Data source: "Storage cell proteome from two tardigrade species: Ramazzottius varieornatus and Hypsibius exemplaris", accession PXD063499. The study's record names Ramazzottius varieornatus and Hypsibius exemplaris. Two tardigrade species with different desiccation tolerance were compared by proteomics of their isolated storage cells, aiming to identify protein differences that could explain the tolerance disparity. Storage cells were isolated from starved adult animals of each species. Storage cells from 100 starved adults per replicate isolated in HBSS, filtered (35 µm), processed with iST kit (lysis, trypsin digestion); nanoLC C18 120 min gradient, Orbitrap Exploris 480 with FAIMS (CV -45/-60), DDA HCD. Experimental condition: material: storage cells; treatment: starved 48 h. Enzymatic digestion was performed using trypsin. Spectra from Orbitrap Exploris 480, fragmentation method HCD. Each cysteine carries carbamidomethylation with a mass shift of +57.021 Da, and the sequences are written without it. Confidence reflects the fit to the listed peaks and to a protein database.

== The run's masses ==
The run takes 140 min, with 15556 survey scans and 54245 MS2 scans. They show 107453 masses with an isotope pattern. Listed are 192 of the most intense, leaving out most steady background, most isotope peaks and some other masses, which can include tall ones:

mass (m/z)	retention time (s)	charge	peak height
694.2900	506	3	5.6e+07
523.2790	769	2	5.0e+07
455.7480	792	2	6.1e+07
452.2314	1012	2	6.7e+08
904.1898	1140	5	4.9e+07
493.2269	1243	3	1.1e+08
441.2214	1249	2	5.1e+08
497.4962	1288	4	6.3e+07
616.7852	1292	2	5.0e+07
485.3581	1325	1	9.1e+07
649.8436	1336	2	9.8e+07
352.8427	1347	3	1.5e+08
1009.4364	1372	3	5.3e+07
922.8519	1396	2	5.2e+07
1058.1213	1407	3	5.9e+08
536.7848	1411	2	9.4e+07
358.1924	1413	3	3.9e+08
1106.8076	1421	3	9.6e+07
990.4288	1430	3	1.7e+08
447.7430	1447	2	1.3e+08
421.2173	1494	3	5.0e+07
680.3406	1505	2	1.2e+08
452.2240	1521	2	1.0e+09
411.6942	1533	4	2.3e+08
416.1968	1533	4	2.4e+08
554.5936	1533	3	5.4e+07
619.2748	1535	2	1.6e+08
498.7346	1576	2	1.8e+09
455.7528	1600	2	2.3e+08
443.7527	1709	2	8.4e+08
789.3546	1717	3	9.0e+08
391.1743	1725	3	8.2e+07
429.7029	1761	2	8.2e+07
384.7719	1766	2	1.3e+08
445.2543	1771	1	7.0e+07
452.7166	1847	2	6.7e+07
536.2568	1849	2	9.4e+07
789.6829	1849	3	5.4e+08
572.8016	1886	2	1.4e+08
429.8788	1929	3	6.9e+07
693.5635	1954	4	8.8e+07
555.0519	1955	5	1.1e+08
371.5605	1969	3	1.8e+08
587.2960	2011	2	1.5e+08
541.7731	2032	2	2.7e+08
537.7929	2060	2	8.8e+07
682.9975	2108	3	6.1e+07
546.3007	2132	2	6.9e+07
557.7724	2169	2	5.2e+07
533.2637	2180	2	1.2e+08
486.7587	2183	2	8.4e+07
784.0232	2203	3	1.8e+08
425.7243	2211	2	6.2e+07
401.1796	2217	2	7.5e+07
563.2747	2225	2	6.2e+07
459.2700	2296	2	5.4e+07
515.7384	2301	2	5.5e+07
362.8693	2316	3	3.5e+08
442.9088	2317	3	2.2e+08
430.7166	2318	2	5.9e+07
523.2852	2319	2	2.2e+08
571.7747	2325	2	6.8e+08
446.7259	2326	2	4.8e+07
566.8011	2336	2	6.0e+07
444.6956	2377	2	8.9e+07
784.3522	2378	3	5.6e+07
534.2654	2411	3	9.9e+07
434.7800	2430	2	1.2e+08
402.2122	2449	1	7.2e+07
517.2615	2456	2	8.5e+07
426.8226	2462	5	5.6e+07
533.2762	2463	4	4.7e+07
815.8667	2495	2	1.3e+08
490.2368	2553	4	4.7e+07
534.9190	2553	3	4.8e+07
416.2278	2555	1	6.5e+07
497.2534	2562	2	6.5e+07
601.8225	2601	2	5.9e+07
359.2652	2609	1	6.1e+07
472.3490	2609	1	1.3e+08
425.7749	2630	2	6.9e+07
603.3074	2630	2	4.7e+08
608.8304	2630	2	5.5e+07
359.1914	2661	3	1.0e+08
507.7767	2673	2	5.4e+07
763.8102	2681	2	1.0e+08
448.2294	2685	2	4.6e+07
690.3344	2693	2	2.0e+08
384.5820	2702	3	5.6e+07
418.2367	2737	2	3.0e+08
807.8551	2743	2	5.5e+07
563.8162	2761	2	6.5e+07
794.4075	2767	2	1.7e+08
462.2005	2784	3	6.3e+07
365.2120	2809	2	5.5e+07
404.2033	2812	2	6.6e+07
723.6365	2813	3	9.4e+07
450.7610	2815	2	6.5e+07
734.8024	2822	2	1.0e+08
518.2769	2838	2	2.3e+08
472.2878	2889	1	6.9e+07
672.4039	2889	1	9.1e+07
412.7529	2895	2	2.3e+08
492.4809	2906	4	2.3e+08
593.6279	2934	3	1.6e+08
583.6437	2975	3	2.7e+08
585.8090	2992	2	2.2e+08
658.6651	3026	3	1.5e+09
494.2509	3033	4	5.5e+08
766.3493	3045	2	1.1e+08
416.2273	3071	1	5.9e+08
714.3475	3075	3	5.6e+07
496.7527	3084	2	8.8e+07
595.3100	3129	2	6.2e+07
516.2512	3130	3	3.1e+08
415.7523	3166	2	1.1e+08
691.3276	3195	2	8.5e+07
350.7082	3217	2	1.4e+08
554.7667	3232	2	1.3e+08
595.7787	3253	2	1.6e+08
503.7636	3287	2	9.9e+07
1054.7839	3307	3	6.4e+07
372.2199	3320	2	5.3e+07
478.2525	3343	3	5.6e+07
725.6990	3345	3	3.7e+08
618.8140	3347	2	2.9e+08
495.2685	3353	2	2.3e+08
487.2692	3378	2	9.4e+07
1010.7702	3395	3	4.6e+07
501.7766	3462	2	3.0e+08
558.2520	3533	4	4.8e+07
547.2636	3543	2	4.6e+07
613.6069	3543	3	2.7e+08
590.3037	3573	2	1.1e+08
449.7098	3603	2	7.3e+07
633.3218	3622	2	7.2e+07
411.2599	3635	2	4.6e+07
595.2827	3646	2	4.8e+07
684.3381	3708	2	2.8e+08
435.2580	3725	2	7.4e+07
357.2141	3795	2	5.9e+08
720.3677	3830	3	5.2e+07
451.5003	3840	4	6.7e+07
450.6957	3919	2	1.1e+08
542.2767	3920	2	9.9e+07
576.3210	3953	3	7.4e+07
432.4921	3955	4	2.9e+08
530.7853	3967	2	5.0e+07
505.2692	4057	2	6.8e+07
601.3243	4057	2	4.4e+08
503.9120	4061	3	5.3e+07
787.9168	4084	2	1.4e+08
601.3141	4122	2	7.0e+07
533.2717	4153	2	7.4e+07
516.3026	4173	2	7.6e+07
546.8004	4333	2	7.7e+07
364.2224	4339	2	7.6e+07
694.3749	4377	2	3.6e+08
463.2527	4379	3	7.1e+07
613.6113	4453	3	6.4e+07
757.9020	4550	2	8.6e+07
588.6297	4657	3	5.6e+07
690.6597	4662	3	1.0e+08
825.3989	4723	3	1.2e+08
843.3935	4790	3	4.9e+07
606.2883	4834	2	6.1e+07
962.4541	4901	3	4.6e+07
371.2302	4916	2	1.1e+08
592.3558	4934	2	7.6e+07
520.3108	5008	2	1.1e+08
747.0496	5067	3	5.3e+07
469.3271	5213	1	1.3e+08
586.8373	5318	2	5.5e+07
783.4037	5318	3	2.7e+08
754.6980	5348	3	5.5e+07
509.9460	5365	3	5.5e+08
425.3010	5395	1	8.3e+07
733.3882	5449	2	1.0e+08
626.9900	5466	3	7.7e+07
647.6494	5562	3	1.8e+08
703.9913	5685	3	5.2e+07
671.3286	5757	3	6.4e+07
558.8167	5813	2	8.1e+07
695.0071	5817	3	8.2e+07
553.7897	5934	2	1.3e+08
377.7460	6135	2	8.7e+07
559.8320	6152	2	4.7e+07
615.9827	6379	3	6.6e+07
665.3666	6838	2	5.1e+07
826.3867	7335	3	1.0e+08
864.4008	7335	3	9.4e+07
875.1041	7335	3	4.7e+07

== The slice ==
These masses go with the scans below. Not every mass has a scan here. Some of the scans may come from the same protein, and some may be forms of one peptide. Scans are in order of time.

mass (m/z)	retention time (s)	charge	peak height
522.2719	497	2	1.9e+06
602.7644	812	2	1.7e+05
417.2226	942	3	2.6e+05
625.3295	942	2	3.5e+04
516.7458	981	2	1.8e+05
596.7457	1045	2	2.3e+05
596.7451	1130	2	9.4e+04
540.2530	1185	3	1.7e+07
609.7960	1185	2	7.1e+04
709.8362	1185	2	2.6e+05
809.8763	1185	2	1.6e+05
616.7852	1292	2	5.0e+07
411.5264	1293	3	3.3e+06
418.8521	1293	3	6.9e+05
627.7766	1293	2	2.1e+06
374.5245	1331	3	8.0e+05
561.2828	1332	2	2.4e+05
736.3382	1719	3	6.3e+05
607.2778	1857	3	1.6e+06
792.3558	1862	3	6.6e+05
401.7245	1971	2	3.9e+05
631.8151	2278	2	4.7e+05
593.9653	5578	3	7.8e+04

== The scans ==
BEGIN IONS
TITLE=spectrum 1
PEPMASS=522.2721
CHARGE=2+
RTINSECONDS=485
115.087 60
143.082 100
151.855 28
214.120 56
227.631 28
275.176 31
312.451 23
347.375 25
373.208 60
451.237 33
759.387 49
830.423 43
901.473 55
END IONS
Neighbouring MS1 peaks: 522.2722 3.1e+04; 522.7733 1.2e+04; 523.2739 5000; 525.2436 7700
Fragment matches:
  373.208 y3 +PEK
  759.387 y6 +EEK
  830.423 y7 +A
  901.473 y8 +A
  451.237 y8^2
  143.082 b2 +AA
  214.120 b3 +A
  115.087 a2
Proposed peptide: AAAAEEKPEK
Assignment confidence: 90%
Close rivals: none in contention
Protein: Reelin domain-containing protein (RvY_09979, A0A1D1VB89)

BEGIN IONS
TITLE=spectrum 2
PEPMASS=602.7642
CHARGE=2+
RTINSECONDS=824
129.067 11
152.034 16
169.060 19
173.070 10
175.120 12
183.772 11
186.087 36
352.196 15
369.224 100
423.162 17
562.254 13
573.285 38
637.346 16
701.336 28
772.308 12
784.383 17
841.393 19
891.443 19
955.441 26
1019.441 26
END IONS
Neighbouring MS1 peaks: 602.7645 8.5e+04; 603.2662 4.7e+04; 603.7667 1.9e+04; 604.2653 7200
Fragment matches:
  175.120 y1 +R
  369.224 y3 +PP
  573.285 y5 +GM(+15.99)
  701.336 y6 +Q
  1019.441 y9 +NGM(+15.99)
  186.087 b2 +GQ
  352.196 y3-NH3
  637.346 y6-CH4SO
  841.393 y8-CH4SO
  955.441 y9-CH4SO
  169.060 b2-NH3
  772.308 b8-CH4SO
Proposed peptide: GQNGM(+15.99)QGM(+15.99)PPR
Assignment confidence: 99%
Close rivals: none in contention
Protein: Reelin domain-containing protein (RvY_09979, A0A1D1VB89)

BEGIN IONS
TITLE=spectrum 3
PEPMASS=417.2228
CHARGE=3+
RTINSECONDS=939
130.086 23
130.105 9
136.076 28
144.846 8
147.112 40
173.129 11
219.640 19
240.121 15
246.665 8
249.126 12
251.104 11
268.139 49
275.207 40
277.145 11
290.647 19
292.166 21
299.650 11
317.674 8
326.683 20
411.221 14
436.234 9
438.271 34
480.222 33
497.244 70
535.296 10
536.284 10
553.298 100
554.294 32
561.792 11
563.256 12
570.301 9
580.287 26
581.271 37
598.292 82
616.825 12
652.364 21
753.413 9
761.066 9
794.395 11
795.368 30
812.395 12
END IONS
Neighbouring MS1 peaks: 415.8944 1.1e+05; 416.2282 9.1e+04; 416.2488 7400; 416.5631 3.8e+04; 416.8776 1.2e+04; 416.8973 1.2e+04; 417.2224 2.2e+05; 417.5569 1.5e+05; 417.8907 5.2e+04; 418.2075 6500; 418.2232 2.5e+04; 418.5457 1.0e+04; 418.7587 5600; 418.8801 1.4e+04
Fragment matches:
  147.112 y1 +K
  275.207 y2 +K
  438.271 y3 +Y
  219.640 y3^2
  553.298 y4 +D
  652.364 y5 +V
  326.683 y5^2
  753.413 y6 +T
  497.244 b4
  249.126 b4^2
  598.292 b5 +T
  299.650 b5^2
  812.395 b7 +VD
  130.086 y1-NH3
  268.139 b2-NH3
  480.222 b4-NH3
  240.121 b4-H2O^2
  580.287 b5-H2O
  581.271 b5-NH3
  290.647 b5-H2O^2
  795.368 b7-NH3
  570.301 a5
  411.221 precursor-H2O^3
  292.166 YK internal
  136.076 imm Y
Proposed peptide: QRPDTVDYKK
Assignment confidence: 99%
Close rivals: none in contention
Protein: Reelin domain-containing protein (RvY_09979, A0A1D1VB89)

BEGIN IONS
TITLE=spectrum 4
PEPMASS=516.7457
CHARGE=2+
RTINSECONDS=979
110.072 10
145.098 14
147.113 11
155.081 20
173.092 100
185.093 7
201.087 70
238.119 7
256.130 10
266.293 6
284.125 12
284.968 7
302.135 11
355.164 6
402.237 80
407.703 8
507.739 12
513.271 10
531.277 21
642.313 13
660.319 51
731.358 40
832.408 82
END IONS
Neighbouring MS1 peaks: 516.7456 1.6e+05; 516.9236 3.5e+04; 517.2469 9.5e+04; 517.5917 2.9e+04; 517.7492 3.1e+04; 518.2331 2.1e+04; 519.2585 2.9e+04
Fragment matches:
  147.113 y1 +K
  402.237 y4 +PSA
  531.277 y5 +E
  660.319 y6 +E
  731.358 y7 +A
  832.408 y8 +T
  201.087 b2 +AE
  302.135 b3 +T
  513.271 y5-H2O
  642.313 y6-H2O
  407.703 y8-H2O^2
  284.125 b3-H2O
  355.164 b4-H2O
  173.092 a2
  507.739 precursor-H2O^2
  185.093 PS internal
  238.119 PSA-H2O internal
  256.130 PSA internal
Proposed peptide: AETAEEPSAK
Assignment confidence: 99%
Close rivals: none in contention
Protein: Reelin domain-containing protein (RvY_09979, A0A1D1VB89)

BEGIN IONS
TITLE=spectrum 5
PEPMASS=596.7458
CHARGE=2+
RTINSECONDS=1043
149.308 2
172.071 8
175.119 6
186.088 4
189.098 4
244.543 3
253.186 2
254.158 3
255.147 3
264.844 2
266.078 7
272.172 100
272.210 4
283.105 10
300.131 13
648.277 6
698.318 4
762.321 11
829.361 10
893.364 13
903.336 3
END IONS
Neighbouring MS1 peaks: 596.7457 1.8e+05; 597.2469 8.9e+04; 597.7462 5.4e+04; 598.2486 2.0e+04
Fragment matches:
  175.119 y1 +R
  272.172 y2 +P
  648.277 y5 +M(+15.99)ND
  762.321 y6 +N
  893.364 y7 +M
  172.071 b2 +NG
  300.131 b3 +Q
  255.147 y2-NH3
  698.318 y6-CH4SO
  829.361 y7-CH4SO
  283.105 b3-NH3
  186.088 GQ internal
Proposed peptide: NGQMNM(+15.99)NDPR
Assignment confidence: 99%
Close rivals: none in contention
Protein: Reelin domain-containing protein (RvY_09979, A0A1D1VB89)

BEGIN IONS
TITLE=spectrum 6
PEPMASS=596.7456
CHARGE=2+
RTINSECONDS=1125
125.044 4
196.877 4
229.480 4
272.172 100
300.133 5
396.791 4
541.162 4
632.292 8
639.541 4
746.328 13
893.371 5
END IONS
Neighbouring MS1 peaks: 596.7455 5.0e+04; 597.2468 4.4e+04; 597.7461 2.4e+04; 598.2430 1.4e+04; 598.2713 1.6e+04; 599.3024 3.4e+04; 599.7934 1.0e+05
The same precursor as scan 5. A modification may sit on another residue here, which would move the fragments between the two sites. Shared peaks include that scan's b3, y2 and y7.
Fragment matches:
  272.172 y2 +PR
  632.292 y5 +MND
  746.328 y6 +N
  893.371 y7 +M(+15.99)
  300.133 b3 +NGQ
Proposed peptide: NGQM(+15.99)NMNDPR
Assignment confidence: 90%
Close rivals: none in contention
Protein: Reelin domain-containing protein (RvY_09979, A0A1D1VB89)

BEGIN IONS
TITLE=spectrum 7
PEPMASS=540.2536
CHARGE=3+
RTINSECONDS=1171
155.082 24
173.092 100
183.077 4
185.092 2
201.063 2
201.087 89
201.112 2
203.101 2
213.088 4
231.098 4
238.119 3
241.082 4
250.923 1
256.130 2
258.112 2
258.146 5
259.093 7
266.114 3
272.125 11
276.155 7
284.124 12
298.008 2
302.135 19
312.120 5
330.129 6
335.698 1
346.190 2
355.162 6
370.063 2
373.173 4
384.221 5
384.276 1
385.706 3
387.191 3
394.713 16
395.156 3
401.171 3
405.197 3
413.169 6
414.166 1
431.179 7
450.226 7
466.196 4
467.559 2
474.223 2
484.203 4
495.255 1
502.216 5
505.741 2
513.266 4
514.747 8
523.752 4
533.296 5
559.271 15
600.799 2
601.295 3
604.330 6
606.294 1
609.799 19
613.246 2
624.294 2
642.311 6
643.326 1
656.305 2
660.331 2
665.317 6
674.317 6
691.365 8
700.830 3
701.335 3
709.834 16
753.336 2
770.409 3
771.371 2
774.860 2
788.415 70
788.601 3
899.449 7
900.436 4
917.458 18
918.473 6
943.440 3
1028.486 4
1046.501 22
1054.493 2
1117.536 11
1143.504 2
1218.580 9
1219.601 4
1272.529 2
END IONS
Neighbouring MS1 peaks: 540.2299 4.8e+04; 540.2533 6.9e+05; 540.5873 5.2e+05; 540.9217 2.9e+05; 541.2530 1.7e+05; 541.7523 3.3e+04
Fragment matches:
  276.155 y2 +EK
  405.197 y3 +E
  203.101 y3^2
  533.296 y4 +K
  604.330 y5 +A
  691.365 y6 +S
  346.190 y6^2
  788.415 y7 +P
  394.713 y7^2
  917.458 y8 +E
  1046.501 y9 +E
  523.752 y9^2
  1117.536 y10 +A
  559.271 y10^2
  1218.580 y11 +T
  609.799 y11^2
  674.317 y12^2 +E
  709.834 y13^2 +A
  201.087 b2 +AE
  272.125 b3 +A
  401.171 b4 +E
  502.216 b5 +T
  258.146 y2-H2O
  387.191 y3-H2O
  770.409 y7-H2O
  385.706 y7-H2O^2
  899.449 y8-H2O
  900.436 y8-NH3
  450.226 y8-H2O^2
  1028.486 y9-H2O
  514.747 y9-H2O^2
  600.799 y11-H2O^2
  665.317 y12-H2O^2
  700.830 y13-H2O^2
  183.077 b2-H2O
  484.203 b5-H2O
  173.092 a2
  373.173 a4
  474.223 a5
  185.092 PS internal
  213.088 ET-H2O internal
  231.098 ET internal
  238.119 PSA-H2O internal
  241.082 EE-H2O internal
  256.130 PSA internal
  259.093 EE internal
  284.124 AET-H2O internal
  302.135 AET internal
  312.120 EAE-H2O internal
  330.129 EAE internal
  384.221 PSAK internal
  431.179 EAET internal
  513.266 PSAKE internal
  642.311 PSAKEE internal
  701.335 y13-H2O^2 iso1
Proposed peptide: AEAETAEEPSAKEEK
Assignment confidence: 99%
Close rivals: none in contention
Protein: Reelin domain-containing protein (RvY_09979, A0A1D1VB89)

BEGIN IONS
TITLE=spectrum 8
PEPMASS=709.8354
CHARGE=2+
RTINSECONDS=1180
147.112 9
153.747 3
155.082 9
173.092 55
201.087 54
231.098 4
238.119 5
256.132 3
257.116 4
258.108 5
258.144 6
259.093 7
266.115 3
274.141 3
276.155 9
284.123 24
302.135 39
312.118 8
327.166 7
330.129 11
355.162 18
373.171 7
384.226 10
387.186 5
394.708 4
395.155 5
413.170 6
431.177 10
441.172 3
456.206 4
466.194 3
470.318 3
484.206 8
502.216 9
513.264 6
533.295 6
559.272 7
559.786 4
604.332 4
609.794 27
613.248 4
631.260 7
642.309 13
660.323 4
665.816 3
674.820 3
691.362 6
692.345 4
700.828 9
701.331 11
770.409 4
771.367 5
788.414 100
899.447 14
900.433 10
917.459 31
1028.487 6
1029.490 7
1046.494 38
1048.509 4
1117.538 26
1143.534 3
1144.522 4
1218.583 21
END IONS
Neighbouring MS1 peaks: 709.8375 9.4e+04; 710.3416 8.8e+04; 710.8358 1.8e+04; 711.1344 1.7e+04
Compared with scan 7, this peptide measures about 200.08 Da lighter. The two peak together, so the shorter may have broken off the longer in the ion source. Shared peaks include that scan's y7, y7^2, y8, y9, y10, y10^2, y11 and y11^2. Shifted by that mass: that scan's b5 to 302.135 (b3 here).
Fragment matches:
  147.112 y1 +K
  276.155 y2 +E
  533.295 y4 +KE
  604.332 y5 +A
  691.362 y6 +S
  788.414 y7 +P
  394.708 y7^2
  917.459 y8 +E
  1046.494 y9 +E
  1117.538 y10 +A
  559.272 y10^2
  1218.583 y11 +T
  609.794 y11^2
  201.087 b2 +AE
  302.135 b3 +T
  373.171 b4 +A
  502.216 b5 +E
  631.260 b6 +E
  1143.534 b11
  258.144 y2-H2O
  387.186 y3-H2O
  770.409 y7-H2O
  899.447 y8-H2O
  900.433 y8-NH3
  1028.487 y9-H2O
  284.123 b3-H2O
  355.162 b4-H2O
  484.206 b5-H2O
  613.248 b6-H2O
  173.092 a2
  274.141 a3
  700.828 precursor-H2O^2
  701.331 precursor-NH3^2
  231.098 ET internal
  259.093 EE internal
  312.118 AEE-H2O internal
  330.129 AEE internal
  384.226 PSAK internal
  431.177 ETAE internal
  513.264 PSAKE internal
  642.309 PSAKEE internal
  1029.490 y9-H2O iso1
Proposed peptide: AETAEEPSAKEEK
Assignment confidence: 99%
Close rivals: none in contention
Protein: Reelin domain-containing protein (RvY_09979, A0A1D1VB89)

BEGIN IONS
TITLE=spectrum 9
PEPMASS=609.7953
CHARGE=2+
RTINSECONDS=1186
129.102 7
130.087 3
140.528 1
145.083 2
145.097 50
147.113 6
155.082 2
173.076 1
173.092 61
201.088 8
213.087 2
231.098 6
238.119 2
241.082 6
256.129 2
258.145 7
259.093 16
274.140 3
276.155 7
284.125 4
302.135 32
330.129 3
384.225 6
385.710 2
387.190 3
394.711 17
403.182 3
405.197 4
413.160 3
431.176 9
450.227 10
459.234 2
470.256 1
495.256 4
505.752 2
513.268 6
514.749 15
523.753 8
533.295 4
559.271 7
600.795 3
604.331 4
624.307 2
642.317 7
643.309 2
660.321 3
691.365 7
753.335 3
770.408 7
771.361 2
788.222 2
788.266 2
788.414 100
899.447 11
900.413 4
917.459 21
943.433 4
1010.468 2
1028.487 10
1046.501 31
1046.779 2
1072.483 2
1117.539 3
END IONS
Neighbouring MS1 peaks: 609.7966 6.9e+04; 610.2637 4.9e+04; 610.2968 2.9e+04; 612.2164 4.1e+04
Compared with scan 8, the neutral mass is about 200.08 Da lighter. The two peak together, so the shorter may have broken off the longer in the ion source. Recurring here: scan 8's y5, y6, y7, y7^2, y8, y9, y10 and y10^2. Moved by the same mass: scan 8's b4 to 173.092 (b2 here), b5 to 302.135 (b3 here), b6 to 431.176 (b4 here), b11 to 943.433 (b9 here).
Fragment matches:
  147.113 y1 +K
  276.155 y2 +E
  405.197 y3 +E
  533.295 y4 +K
  604.331 y5 +A
  691.365 y6 +S
  788.414 y7 +P
  394.711 y7^2
  917.459 y8 +E
  459.234 y8^2
  1046.501 y9 +E
  523.753 y9^2
  1117.539 y10 +A
  559.271 y10^2
  173.092 b2 +TA
  302.135 b3 +E
  431.176 b4 +E
  943.433 b9
  1072.483 b10 +E
  129.102 y1-H2O
  130.087 y1-NH3
  258.145 y2-H2O
  387.190 y3-H2O
  770.408 y7-H2O
  385.710 y7-H2O^2
  899.447 y8-H2O
  450.227 y8-H2O^2
  1028.487 y9-H2O
  514.749 y9-H2O^2
  155.082 b2-H2O
  284.125 b3-H2O
  145.097 a2
  274.140 a3
  403.182 a4
  600.795 precursor-H2O^2
  201.088 AE internal
  231.098 EE-CO internal
  238.119 PSA-H2O internal
  241.082 EE-H2O internal
  256.129 PSA internal
  259.093 EE internal
  330.129 AEE internal
  384.225 PSAK internal
  513.268 PSAKE internal
Proposed peptide: TAEEPSAKEEK
Assignment confidence: 99%
Close rivals: none in contention
Protein: Reelin domain-containing protein (RvY_09979, A0A1D1VB89)

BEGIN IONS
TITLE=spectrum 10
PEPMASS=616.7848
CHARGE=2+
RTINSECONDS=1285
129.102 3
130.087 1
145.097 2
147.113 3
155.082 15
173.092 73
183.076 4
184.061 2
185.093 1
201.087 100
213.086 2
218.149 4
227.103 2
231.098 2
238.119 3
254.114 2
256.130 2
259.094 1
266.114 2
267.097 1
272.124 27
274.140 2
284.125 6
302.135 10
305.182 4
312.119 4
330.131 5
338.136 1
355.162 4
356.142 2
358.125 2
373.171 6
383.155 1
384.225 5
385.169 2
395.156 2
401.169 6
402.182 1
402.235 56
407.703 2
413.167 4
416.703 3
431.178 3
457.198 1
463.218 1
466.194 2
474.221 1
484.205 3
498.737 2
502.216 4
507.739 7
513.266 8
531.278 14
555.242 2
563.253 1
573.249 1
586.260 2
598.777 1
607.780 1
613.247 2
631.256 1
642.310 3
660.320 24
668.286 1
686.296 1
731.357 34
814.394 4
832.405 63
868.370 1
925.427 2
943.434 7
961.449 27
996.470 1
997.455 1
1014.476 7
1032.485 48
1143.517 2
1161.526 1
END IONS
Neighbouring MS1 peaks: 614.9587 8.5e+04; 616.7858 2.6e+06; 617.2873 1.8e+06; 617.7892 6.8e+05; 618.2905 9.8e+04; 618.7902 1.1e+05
Against scan 4, this peptide measures about 200.08 Da heavier. Recurring here: that scan's b2, y1, y4, y5, y6, y7 and y8. Moved by the same mass: that scan's b3 to 502.216 (b5 here).
Fragment matches:
  147.113 y1 +K
  218.149 y2 +A
  305.182 y3 +S
  402.235 y4 +P
  531.278 y5 +E
  660.320 y6 +E
  731.357 y7 +A
  832.405 y8 +T
  416.703 y8^2
  961.449 y9 +E
  1032.485 y10 +A
  1161.526 y11 +E
  201.087 b2 +AE
  272.124 b3 +A
  401.169 b4 +E
  502.216 b5 +T
  573.249 b6 +A
  129.102 y1-H2O
  130.087 y1-NH3
  384.225 y4-H2O
  513.266 y5-H2O
  642.310 y6-H2O
  814.394 y8-H2O
  407.703 y8-H2O^2
  943.434 y9-H2O
  1014.476 y10-H2O
  507.739 y10-H2O^2
  1143.517 y11-H2O
  183.076 b2-H2O
  254.114 b3-H2O
  383.155 b4-H2O
  484.205 b5-H2O
  555.242 b6-H2O
  173.092 a2
  373.171 a4
  474.221 a5
  607.780 precursor-H2O^2
  185.093 PS internal
  213.086 ET-H2O internal
  227.103 EP internal
  231.098 ET internal
  238.119 PSA-H2O internal
  256.130 PSA internal
  259.094 EE internal
  284.125 AET-H2O internal
  302.135 AET internal
  312.119 EAE-H2O internal
  330.131 EAE internal
  385.169 EPSA internal
  431.178 EAET internal
Proposed peptide: AEAETAEEPSAK
Assignment confidence: 99%
Close rivals: none in contention
Protein: Reelin domain-containing protein (RvY_09979, A0A1D1VB89)

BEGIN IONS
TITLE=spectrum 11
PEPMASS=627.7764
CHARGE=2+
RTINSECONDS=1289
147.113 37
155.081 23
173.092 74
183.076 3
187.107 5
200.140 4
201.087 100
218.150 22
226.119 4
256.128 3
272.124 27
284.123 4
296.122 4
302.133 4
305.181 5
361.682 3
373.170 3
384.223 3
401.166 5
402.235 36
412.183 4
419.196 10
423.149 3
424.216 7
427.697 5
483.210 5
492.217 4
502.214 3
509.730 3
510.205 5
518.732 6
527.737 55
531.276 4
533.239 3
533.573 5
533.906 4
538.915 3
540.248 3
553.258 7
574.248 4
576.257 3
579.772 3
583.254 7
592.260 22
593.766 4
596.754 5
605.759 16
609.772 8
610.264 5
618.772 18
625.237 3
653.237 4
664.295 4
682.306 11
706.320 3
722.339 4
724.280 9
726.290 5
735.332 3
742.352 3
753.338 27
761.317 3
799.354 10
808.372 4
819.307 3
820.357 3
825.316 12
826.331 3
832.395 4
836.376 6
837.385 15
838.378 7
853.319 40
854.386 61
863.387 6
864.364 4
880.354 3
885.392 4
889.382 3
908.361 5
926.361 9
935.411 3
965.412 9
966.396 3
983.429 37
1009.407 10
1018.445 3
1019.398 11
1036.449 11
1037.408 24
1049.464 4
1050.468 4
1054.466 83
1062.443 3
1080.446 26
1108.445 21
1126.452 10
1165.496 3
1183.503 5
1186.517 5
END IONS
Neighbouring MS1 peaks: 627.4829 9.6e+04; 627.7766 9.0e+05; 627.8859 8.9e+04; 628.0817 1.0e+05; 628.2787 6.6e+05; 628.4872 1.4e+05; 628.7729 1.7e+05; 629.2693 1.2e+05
Compared with scan 10, the neutral mass is about 21.98 Da heavier. Recurring here: that scan's b3, b4, b5, y1, y2, y3, y4 and y5. Shifted by that mass, divided by the ion's charge: scan 10's y6 to 682.306, y7 to 753.338, y8 to 854.386, y8^2 to 427.697, y9 to 983.429.
Fragment matches:
  147.113 y1 +K
  218.150 y2 +A
  305.181 y3 +S
  402.235 y4 +P
  531.276 y5 +E
  682.306 y6 +E(+21.98)
  753.338 y7 +A
  854.386 y8 +T
  427.697 y8^2
  983.429 y9 +E
  492.217 y9^2
  1054.466 y10 +A
  527.737 y10^2
  1183.503 y11 +E
  592.260 y11^2
  201.087 b2 +AE
  272.124 b3 +A
  401.166 b4 +E
  502.214 b5 +T
  724.280 b7 +AE(+21.98)
  853.319 b8 +E
  1037.408 b10 +PS
  1108.445 b11 +A
  200.140 y2-H2O
  384.223 y4-H2O
  664.295 y6-H2O
  735.332 y7-H2O
  836.376 y8-H2O
  965.412 y9-H2O
  966.396 y9-NH3
  483.210 y9-H2O^2
  1036.449 y10-H2O
  518.732 y10-H2O^2
  1165.496 y11-H2O
  583.254 y11-H2O^2
  183.076 b2-H2O
  1019.398 b10-H2O
  173.092 a2
  373.170 a4
  1009.407 a10
  1080.446 a11
  618.772 precursor-H2O^2
  256.128 PSA internal
  284.123 AET-H2O internal
  302.133 AET internal
Proposed peptide: AEAETAEEPSAK + a sodium ion in place of a proton (+21.982 Da) (site open)
Assignment confidence: 90%
Close rivals: none in contention
Protein: Reelin domain-containing protein (RvY_09979, A0A1D1VB89)

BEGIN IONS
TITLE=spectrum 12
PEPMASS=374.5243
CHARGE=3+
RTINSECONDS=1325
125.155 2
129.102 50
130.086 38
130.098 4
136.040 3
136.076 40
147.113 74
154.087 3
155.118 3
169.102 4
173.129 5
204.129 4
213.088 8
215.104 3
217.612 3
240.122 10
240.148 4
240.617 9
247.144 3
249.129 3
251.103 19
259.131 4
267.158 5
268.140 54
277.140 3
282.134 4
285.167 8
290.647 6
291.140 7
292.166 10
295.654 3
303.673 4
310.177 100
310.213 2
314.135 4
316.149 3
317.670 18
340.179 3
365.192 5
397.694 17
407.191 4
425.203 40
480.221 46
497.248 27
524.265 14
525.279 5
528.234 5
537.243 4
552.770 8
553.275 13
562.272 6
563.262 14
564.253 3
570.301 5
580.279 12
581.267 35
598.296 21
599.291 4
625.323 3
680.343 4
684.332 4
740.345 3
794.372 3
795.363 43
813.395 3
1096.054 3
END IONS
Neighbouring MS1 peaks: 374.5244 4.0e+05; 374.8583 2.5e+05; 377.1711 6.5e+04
Relative to scan 3, this peptide measures about 128.10 Da lighter. The peaks in common include that scan's b4, b4^2, b5 and y1. Shifted by that mass: that scan's y3 to 310.177 (y2 here), y4 to 425.203 (y3 here), y5 to 524.265 (y4 here), y6 to 625.323 (y5 here).
Fragment matches:
  147.113 y1 +K
  310.177 y2 +Y
  425.203 y3 +D
  524.265 y4 +V
  625.323 y5 +T
  740.345 y6 +D
  285.167 b2 +QR
  497.248 b4 +PD
  249.129 b4^2
  598.296 b5 +T
  129.102 y1-H2O
  130.086 y1-NH3
  292.166 y2-H2O
  407.191 y3-H2O
  267.158 b2-H2O
  268.140 b2-NH3
  365.192 b3-NH3
  480.221 b4-NH3
  240.122 b4-H2O^2
  240.617 b4-NH3^2
  580.279 b5-H2O
  581.267 b5-NH3
  290.647 b5-H2O^2
  291.140 b5-NH3^2
  680.343 b6-NH3
  340.179 b6-H2O^2
  794.372 b7-H2O
  795.363 b7-NH3
  397.694 b7-H2O^2
  570.301 a5
  213.088 PD internal
  215.104 VD internal
  314.135 PDT internal
  316.149 DTV internal
  528.234 PDTVD internal
  136.076 imm Y
Proposed peptide: QRPDTVDYK
Assignment confidence: 99%
Close rivals: none in contention
Protein: Reelin domain-containing protein (RvY_09979, A0A1D1VB89)

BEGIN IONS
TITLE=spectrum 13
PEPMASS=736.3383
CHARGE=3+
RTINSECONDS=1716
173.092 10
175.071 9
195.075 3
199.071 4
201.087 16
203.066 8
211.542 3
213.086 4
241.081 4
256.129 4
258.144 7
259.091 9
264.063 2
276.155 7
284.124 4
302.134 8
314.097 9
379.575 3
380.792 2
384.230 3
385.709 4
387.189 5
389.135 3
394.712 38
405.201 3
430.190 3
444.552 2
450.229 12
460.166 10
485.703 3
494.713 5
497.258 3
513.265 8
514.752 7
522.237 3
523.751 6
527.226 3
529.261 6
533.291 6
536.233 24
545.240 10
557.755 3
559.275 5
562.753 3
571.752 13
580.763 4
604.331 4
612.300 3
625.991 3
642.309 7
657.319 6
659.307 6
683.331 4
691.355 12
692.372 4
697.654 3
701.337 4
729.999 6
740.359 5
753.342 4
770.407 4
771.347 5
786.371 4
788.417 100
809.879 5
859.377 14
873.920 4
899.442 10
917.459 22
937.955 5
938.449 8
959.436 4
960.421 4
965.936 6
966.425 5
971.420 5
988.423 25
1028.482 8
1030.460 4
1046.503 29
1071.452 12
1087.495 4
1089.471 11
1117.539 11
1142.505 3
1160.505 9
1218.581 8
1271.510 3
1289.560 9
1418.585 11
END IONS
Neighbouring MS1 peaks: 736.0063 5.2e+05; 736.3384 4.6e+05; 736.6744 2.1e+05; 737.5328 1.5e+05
Fragment matches:
  276.155 y2 +EK
  405.201 y3 +E
  533.291 y4 +K
  604.331 y5 +A
  691.355 y6 +S
  788.417 y7 +P
  394.712 y7^2
  917.459 y8 +E
  1046.503 y9 +E
  523.751 y9^2
  1117.539 y10 +A
  559.275 y10^2
  1218.581 y11 +T
  809.879 y15^2
  873.920 y16^2 +K
  937.955 y18^2 +GA
  203.066 b2 +DS
  389.135 b4 +EG
  460.166 b5 +A
  659.307 b7 +KA
  859.377 b9 +EA
  430.190 b9^2
  988.423 b10 +E
  494.713 b10^2
  1089.471 b11 +T
  545.240 b11^2
  1160.505 b12 +A
  580.763 b12^2
  1289.560 b13 +E
  1418.585 b14 +E
  965.936 b19^2
  1030.460 b20^2 +E
  258.144 y2-H2O
  387.189 y3-H2O
  770.407 y7-H2O
  385.709 y7-H2O^2
  899.442 y8-H2O
  450.229 y8-H2O^2
  1028.482 y9-H2O
  514.752 y9-H2O^2
  314.097 b3-H2O
  485.703 b10-H2O^2
  1071.452 b11-H2O
  536.233 b11-H2O^2
  1142.505 b12-H2O
  571.752 b12-H2O^2
  175.071 a2
  729.999 precursor-H2O^3
  173.092 TA internal
  201.087 AE internal
  241.081 EE-H2O internal
  256.129 PSA internal
  259.091 EE internal
  284.124 AET-H2O internal
  302.134 AET internal
  513.265 PSAKE internal
  642.309 PSAKEE internal
  938.449 y18^2 iso1
Proposed peptide: DSEGAKAEAETAEEPSAKEEK selected as M+1
Assignment confidence: 99%
Close rivals: none in contention
Protein: Reelin domain-containing protein (RvY_09979, A0A1D1VB89)

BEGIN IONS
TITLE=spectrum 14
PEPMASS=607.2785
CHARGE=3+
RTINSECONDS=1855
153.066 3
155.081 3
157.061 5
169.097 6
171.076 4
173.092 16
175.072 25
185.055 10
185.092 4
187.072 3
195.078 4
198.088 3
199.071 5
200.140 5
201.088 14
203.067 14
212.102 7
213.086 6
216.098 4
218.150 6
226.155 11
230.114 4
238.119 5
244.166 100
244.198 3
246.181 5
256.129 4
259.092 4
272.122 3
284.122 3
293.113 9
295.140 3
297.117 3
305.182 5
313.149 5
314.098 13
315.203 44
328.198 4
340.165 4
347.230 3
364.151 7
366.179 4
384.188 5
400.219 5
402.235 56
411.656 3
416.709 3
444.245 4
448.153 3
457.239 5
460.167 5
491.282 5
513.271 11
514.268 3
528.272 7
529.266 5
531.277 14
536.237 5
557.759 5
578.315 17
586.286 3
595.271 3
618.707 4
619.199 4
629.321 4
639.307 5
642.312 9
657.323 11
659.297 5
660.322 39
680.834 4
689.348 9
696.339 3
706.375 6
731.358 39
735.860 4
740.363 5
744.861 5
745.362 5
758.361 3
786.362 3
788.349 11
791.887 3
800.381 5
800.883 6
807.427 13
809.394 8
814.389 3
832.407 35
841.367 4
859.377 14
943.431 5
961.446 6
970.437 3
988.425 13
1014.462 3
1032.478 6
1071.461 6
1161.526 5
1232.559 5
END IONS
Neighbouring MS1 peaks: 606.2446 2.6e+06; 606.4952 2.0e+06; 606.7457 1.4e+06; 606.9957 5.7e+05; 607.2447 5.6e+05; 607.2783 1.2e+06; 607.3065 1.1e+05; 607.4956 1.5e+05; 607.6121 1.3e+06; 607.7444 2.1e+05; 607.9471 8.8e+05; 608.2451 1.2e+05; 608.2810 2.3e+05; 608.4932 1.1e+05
Relative to scan 10, this peptide measures about 587.26 Da heavier. Shared peaks include scan 10's y5, y6, y7, y8, y8^2, y9, y10 and y11. Moved by the same mass: scan 10's b2 to 788.349 (b8 here), b3 to 859.377 (b9 here), b4 to 988.425 (b10 here).
Fragment matches:
  218.150 y2 +AK
  305.182 y3 +S
  402.235 y4 +P
  531.277 y5 +E
  660.322 y6 +E
  731.358 y7 +A
  366.179 y7^2
  832.407 y8 +T
  416.709 y8^2
  961.446 y9 +E
  1032.478 y10 +A
  1161.526 y11 +E
  1232.559 y12 +A
  680.834 y13^2 +K
  744.861 y15^2 +GA
  809.394 y16^2 +E
  203.067 b2 +DS
  460.167 b5 +EGA
  659.297 b7 +KA
  788.349 b8 +E
  859.377 b9 +A
  988.425 b10 +E
  200.140 y2-H2O
  513.271 y5-H2O
  642.312 y6-H2O
  814.389 y8-H2O
  943.431 y9-H2O
  1014.462 y10-H2O
  735.860 y15-H2O^2
  800.381 y16-H2O^2
  800.883 y16-NH3^2
  185.055 b2-H2O
  314.098 b3-H2O
  841.367 b9-H2O
  1071.461 b11-H2O
  536.237 b11-H2O^2
  175.072 a2
  155.081 TA-H2O internal
  173.092 TA internal
  185.092 PS internal
  187.072 EG internal
  201.088 AE internal
  238.119 PSA-H2O internal
  256.129 PSA internal
  259.092 EE internal
  272.122 AEA internal
  328.198 GAKA internal
  400.219 AKAE internal
  745.362 y15^2 iso1
Proposed peptide: DSEGAKAEAETAEEPSAK
Assignment confidence: 99%
Close rivals: none in contention
Protein: Reelin domain-containing protein (RvY_09979, A0A1D1VB89)

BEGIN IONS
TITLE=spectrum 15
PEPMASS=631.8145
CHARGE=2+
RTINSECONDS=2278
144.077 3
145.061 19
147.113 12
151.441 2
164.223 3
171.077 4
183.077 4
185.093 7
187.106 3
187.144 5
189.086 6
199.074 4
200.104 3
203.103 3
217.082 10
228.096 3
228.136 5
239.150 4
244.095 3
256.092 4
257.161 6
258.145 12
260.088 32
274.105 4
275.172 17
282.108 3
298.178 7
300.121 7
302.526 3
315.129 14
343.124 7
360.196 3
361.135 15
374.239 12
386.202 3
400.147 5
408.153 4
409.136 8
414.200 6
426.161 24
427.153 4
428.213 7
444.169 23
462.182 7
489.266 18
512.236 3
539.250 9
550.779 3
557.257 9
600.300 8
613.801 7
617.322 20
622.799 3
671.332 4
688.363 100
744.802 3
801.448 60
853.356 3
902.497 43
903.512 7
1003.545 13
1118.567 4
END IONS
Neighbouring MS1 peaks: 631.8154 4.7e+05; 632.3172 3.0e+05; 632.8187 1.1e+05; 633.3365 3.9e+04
Fragment matches:
  147.113 y1 +K
  275.172 y2 +Q
  374.239 y3 +V
  489.266 y4 +D
  617.322 y5 +Q
  688.363 y6 +A
  801.448 y7 +I
  902.497 y8 +T
  1003.545 y9 +T
  1118.567 y10 +D
  145.061 b2 +SG
  260.088 b3 +D
  361.135 b4 +T
  462.182 b5 +T
  257.161 y2-H2O
  258.145 y2-NH3
  600.300 y5-NH3
  671.332 y6-NH3
  550.779 y10-H2O^2
  343.124 b4-H2O
  444.169 b5-H2O
  557.257 b6-H2O
  185.093 TT-H2O internal
  189.086 DT-CO internal
  200.104 AQ internal
  203.103 TT internal
  217.082 DT internal
  228.136 VQ internal
  244.095 QD internal
  256.092 GDT-H2O internal
  274.105 GDT internal
  315.129 AQD internal
  414.200 AQDV internal
  428.213 IAQD internal
Proposed peptide: SGDTTIAQDVQK
Assignment confidence: 99%
Close rivals: none in contention
Protein: Histone H2A (RvY_05958-1, A0A1D1UWU7)

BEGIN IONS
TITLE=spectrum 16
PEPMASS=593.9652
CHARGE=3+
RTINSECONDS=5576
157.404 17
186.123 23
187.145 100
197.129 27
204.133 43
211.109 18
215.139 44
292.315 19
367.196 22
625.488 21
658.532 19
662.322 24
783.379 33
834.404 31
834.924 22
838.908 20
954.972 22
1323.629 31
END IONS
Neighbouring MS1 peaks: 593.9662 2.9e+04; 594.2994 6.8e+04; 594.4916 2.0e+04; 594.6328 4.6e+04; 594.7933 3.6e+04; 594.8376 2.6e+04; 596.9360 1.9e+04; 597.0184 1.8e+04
Fragment matches:
  204.133 y2 +GK
  367.196 y3 +Y
  1323.629 y11
  662.322 y11^2
  783.379 y13^2 +LE
  215.139 b2 +IT
  186.123 y2-H2O
  197.129 b2-H2O
  187.145 a2
Proposed peptide: ITLESEDHLLDFYGK
Assignment confidence: 90%
Close rivals: none in contention
Protein: Glucosamine 6-phosphate N-acetyltransferase (RvY_08948-1, A0A1D1VD85)

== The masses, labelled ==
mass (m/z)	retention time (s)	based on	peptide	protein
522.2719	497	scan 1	AAAAEEKPEK	Reelin domain-containing protein (A0A1D1VB89)
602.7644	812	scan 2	GQNGM(+15.99)QGM(+15.99)PPR	Reelin domain-containing protein (A0A1D1VB89)
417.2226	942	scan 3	QRPDTVDYKK	Reelin domain-containing protein (A0A1D1VB89)
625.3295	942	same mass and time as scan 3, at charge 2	QRPDTVDYKK	Reelin domain-containing protein (A0A1D1VB89)
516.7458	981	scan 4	AETAEEPSAK	Reelin domain-containing protein (A0A1D1VB89)
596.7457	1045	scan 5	NGQMNM(+15.99)NDPR	Reelin domain-containing protein (A0A1D1VB89)
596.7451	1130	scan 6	NGQM(+15.99)NMNDPR	Reelin domain-containing protein (A0A1D1VB89)
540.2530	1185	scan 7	AEAETAEEPSAKEEK	Reelin domain-containing protein (A0A1D1VB89)
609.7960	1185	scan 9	TAEEPSAKEEK	Reelin domain-containing protein (A0A1D1VB89)
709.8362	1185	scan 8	AETAEEPSAKEEK	Reelin domain-containing protein (A0A1D1VB89)
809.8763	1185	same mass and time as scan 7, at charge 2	AEAETAEEPSAKEEK	Reelin domain-containing protein (A0A1D1VB89)
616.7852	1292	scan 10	AEAETAEEPSAK	Reelin domain-containing protein (A0A1D1VB89)
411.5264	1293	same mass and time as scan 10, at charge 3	AEAETAEEPSAK	Reelin domain-containing protein (A0A1D1VB89)
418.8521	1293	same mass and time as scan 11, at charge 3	AEAETAEEPSAK + a sodium ion in place of a proton (+21.982 Da) (site open)	Reelin domain-containing protein (A0A1D1VB89)
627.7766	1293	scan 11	AEAETAEEPSAK + a sodium ion in place of a proton (+21.982 Da) (site open)	Reelin domain-containing protein (A0A1D1VB89)
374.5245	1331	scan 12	QRPDTVDYK	Reelin domain-containing protein (A0A1D1VB89)
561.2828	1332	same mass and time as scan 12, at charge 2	QRPDTVDYK	Reelin domain-containing protein (A0A1D1VB89)
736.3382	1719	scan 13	DSEGAKAEAETAEEPSAKEEK selected as M+1	Reelin domain-containing protein (A0A1D1VB89)
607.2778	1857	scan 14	DSEGAKAEAETAEEPSAK	Reelin domain-containing protein (A0A1D1VB89)
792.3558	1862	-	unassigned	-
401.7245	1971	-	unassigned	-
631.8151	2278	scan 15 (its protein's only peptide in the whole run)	SGDTTIAQDVQK	Histone H2A (A0A1D1UWU7) (rests on one peptide)
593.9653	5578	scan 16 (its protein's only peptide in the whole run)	ITLESEDHLLDFYGK	Glucosamine 6-phosphate N-acetyltransferase (A0A1D1VD85) (rests on one peptide)

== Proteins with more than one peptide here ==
- Scans 1, 2, 3, 4, 5, 6, 7, 8, 9, 10, 11, 12, 13 and 14: 12 peptides of Reelin domain-containing protein (RvY_09979, A0A1D1VB89). These scans cover residues 63-72, 205-214, 220-230, 258-267 and 280-300 of its 1109 residues.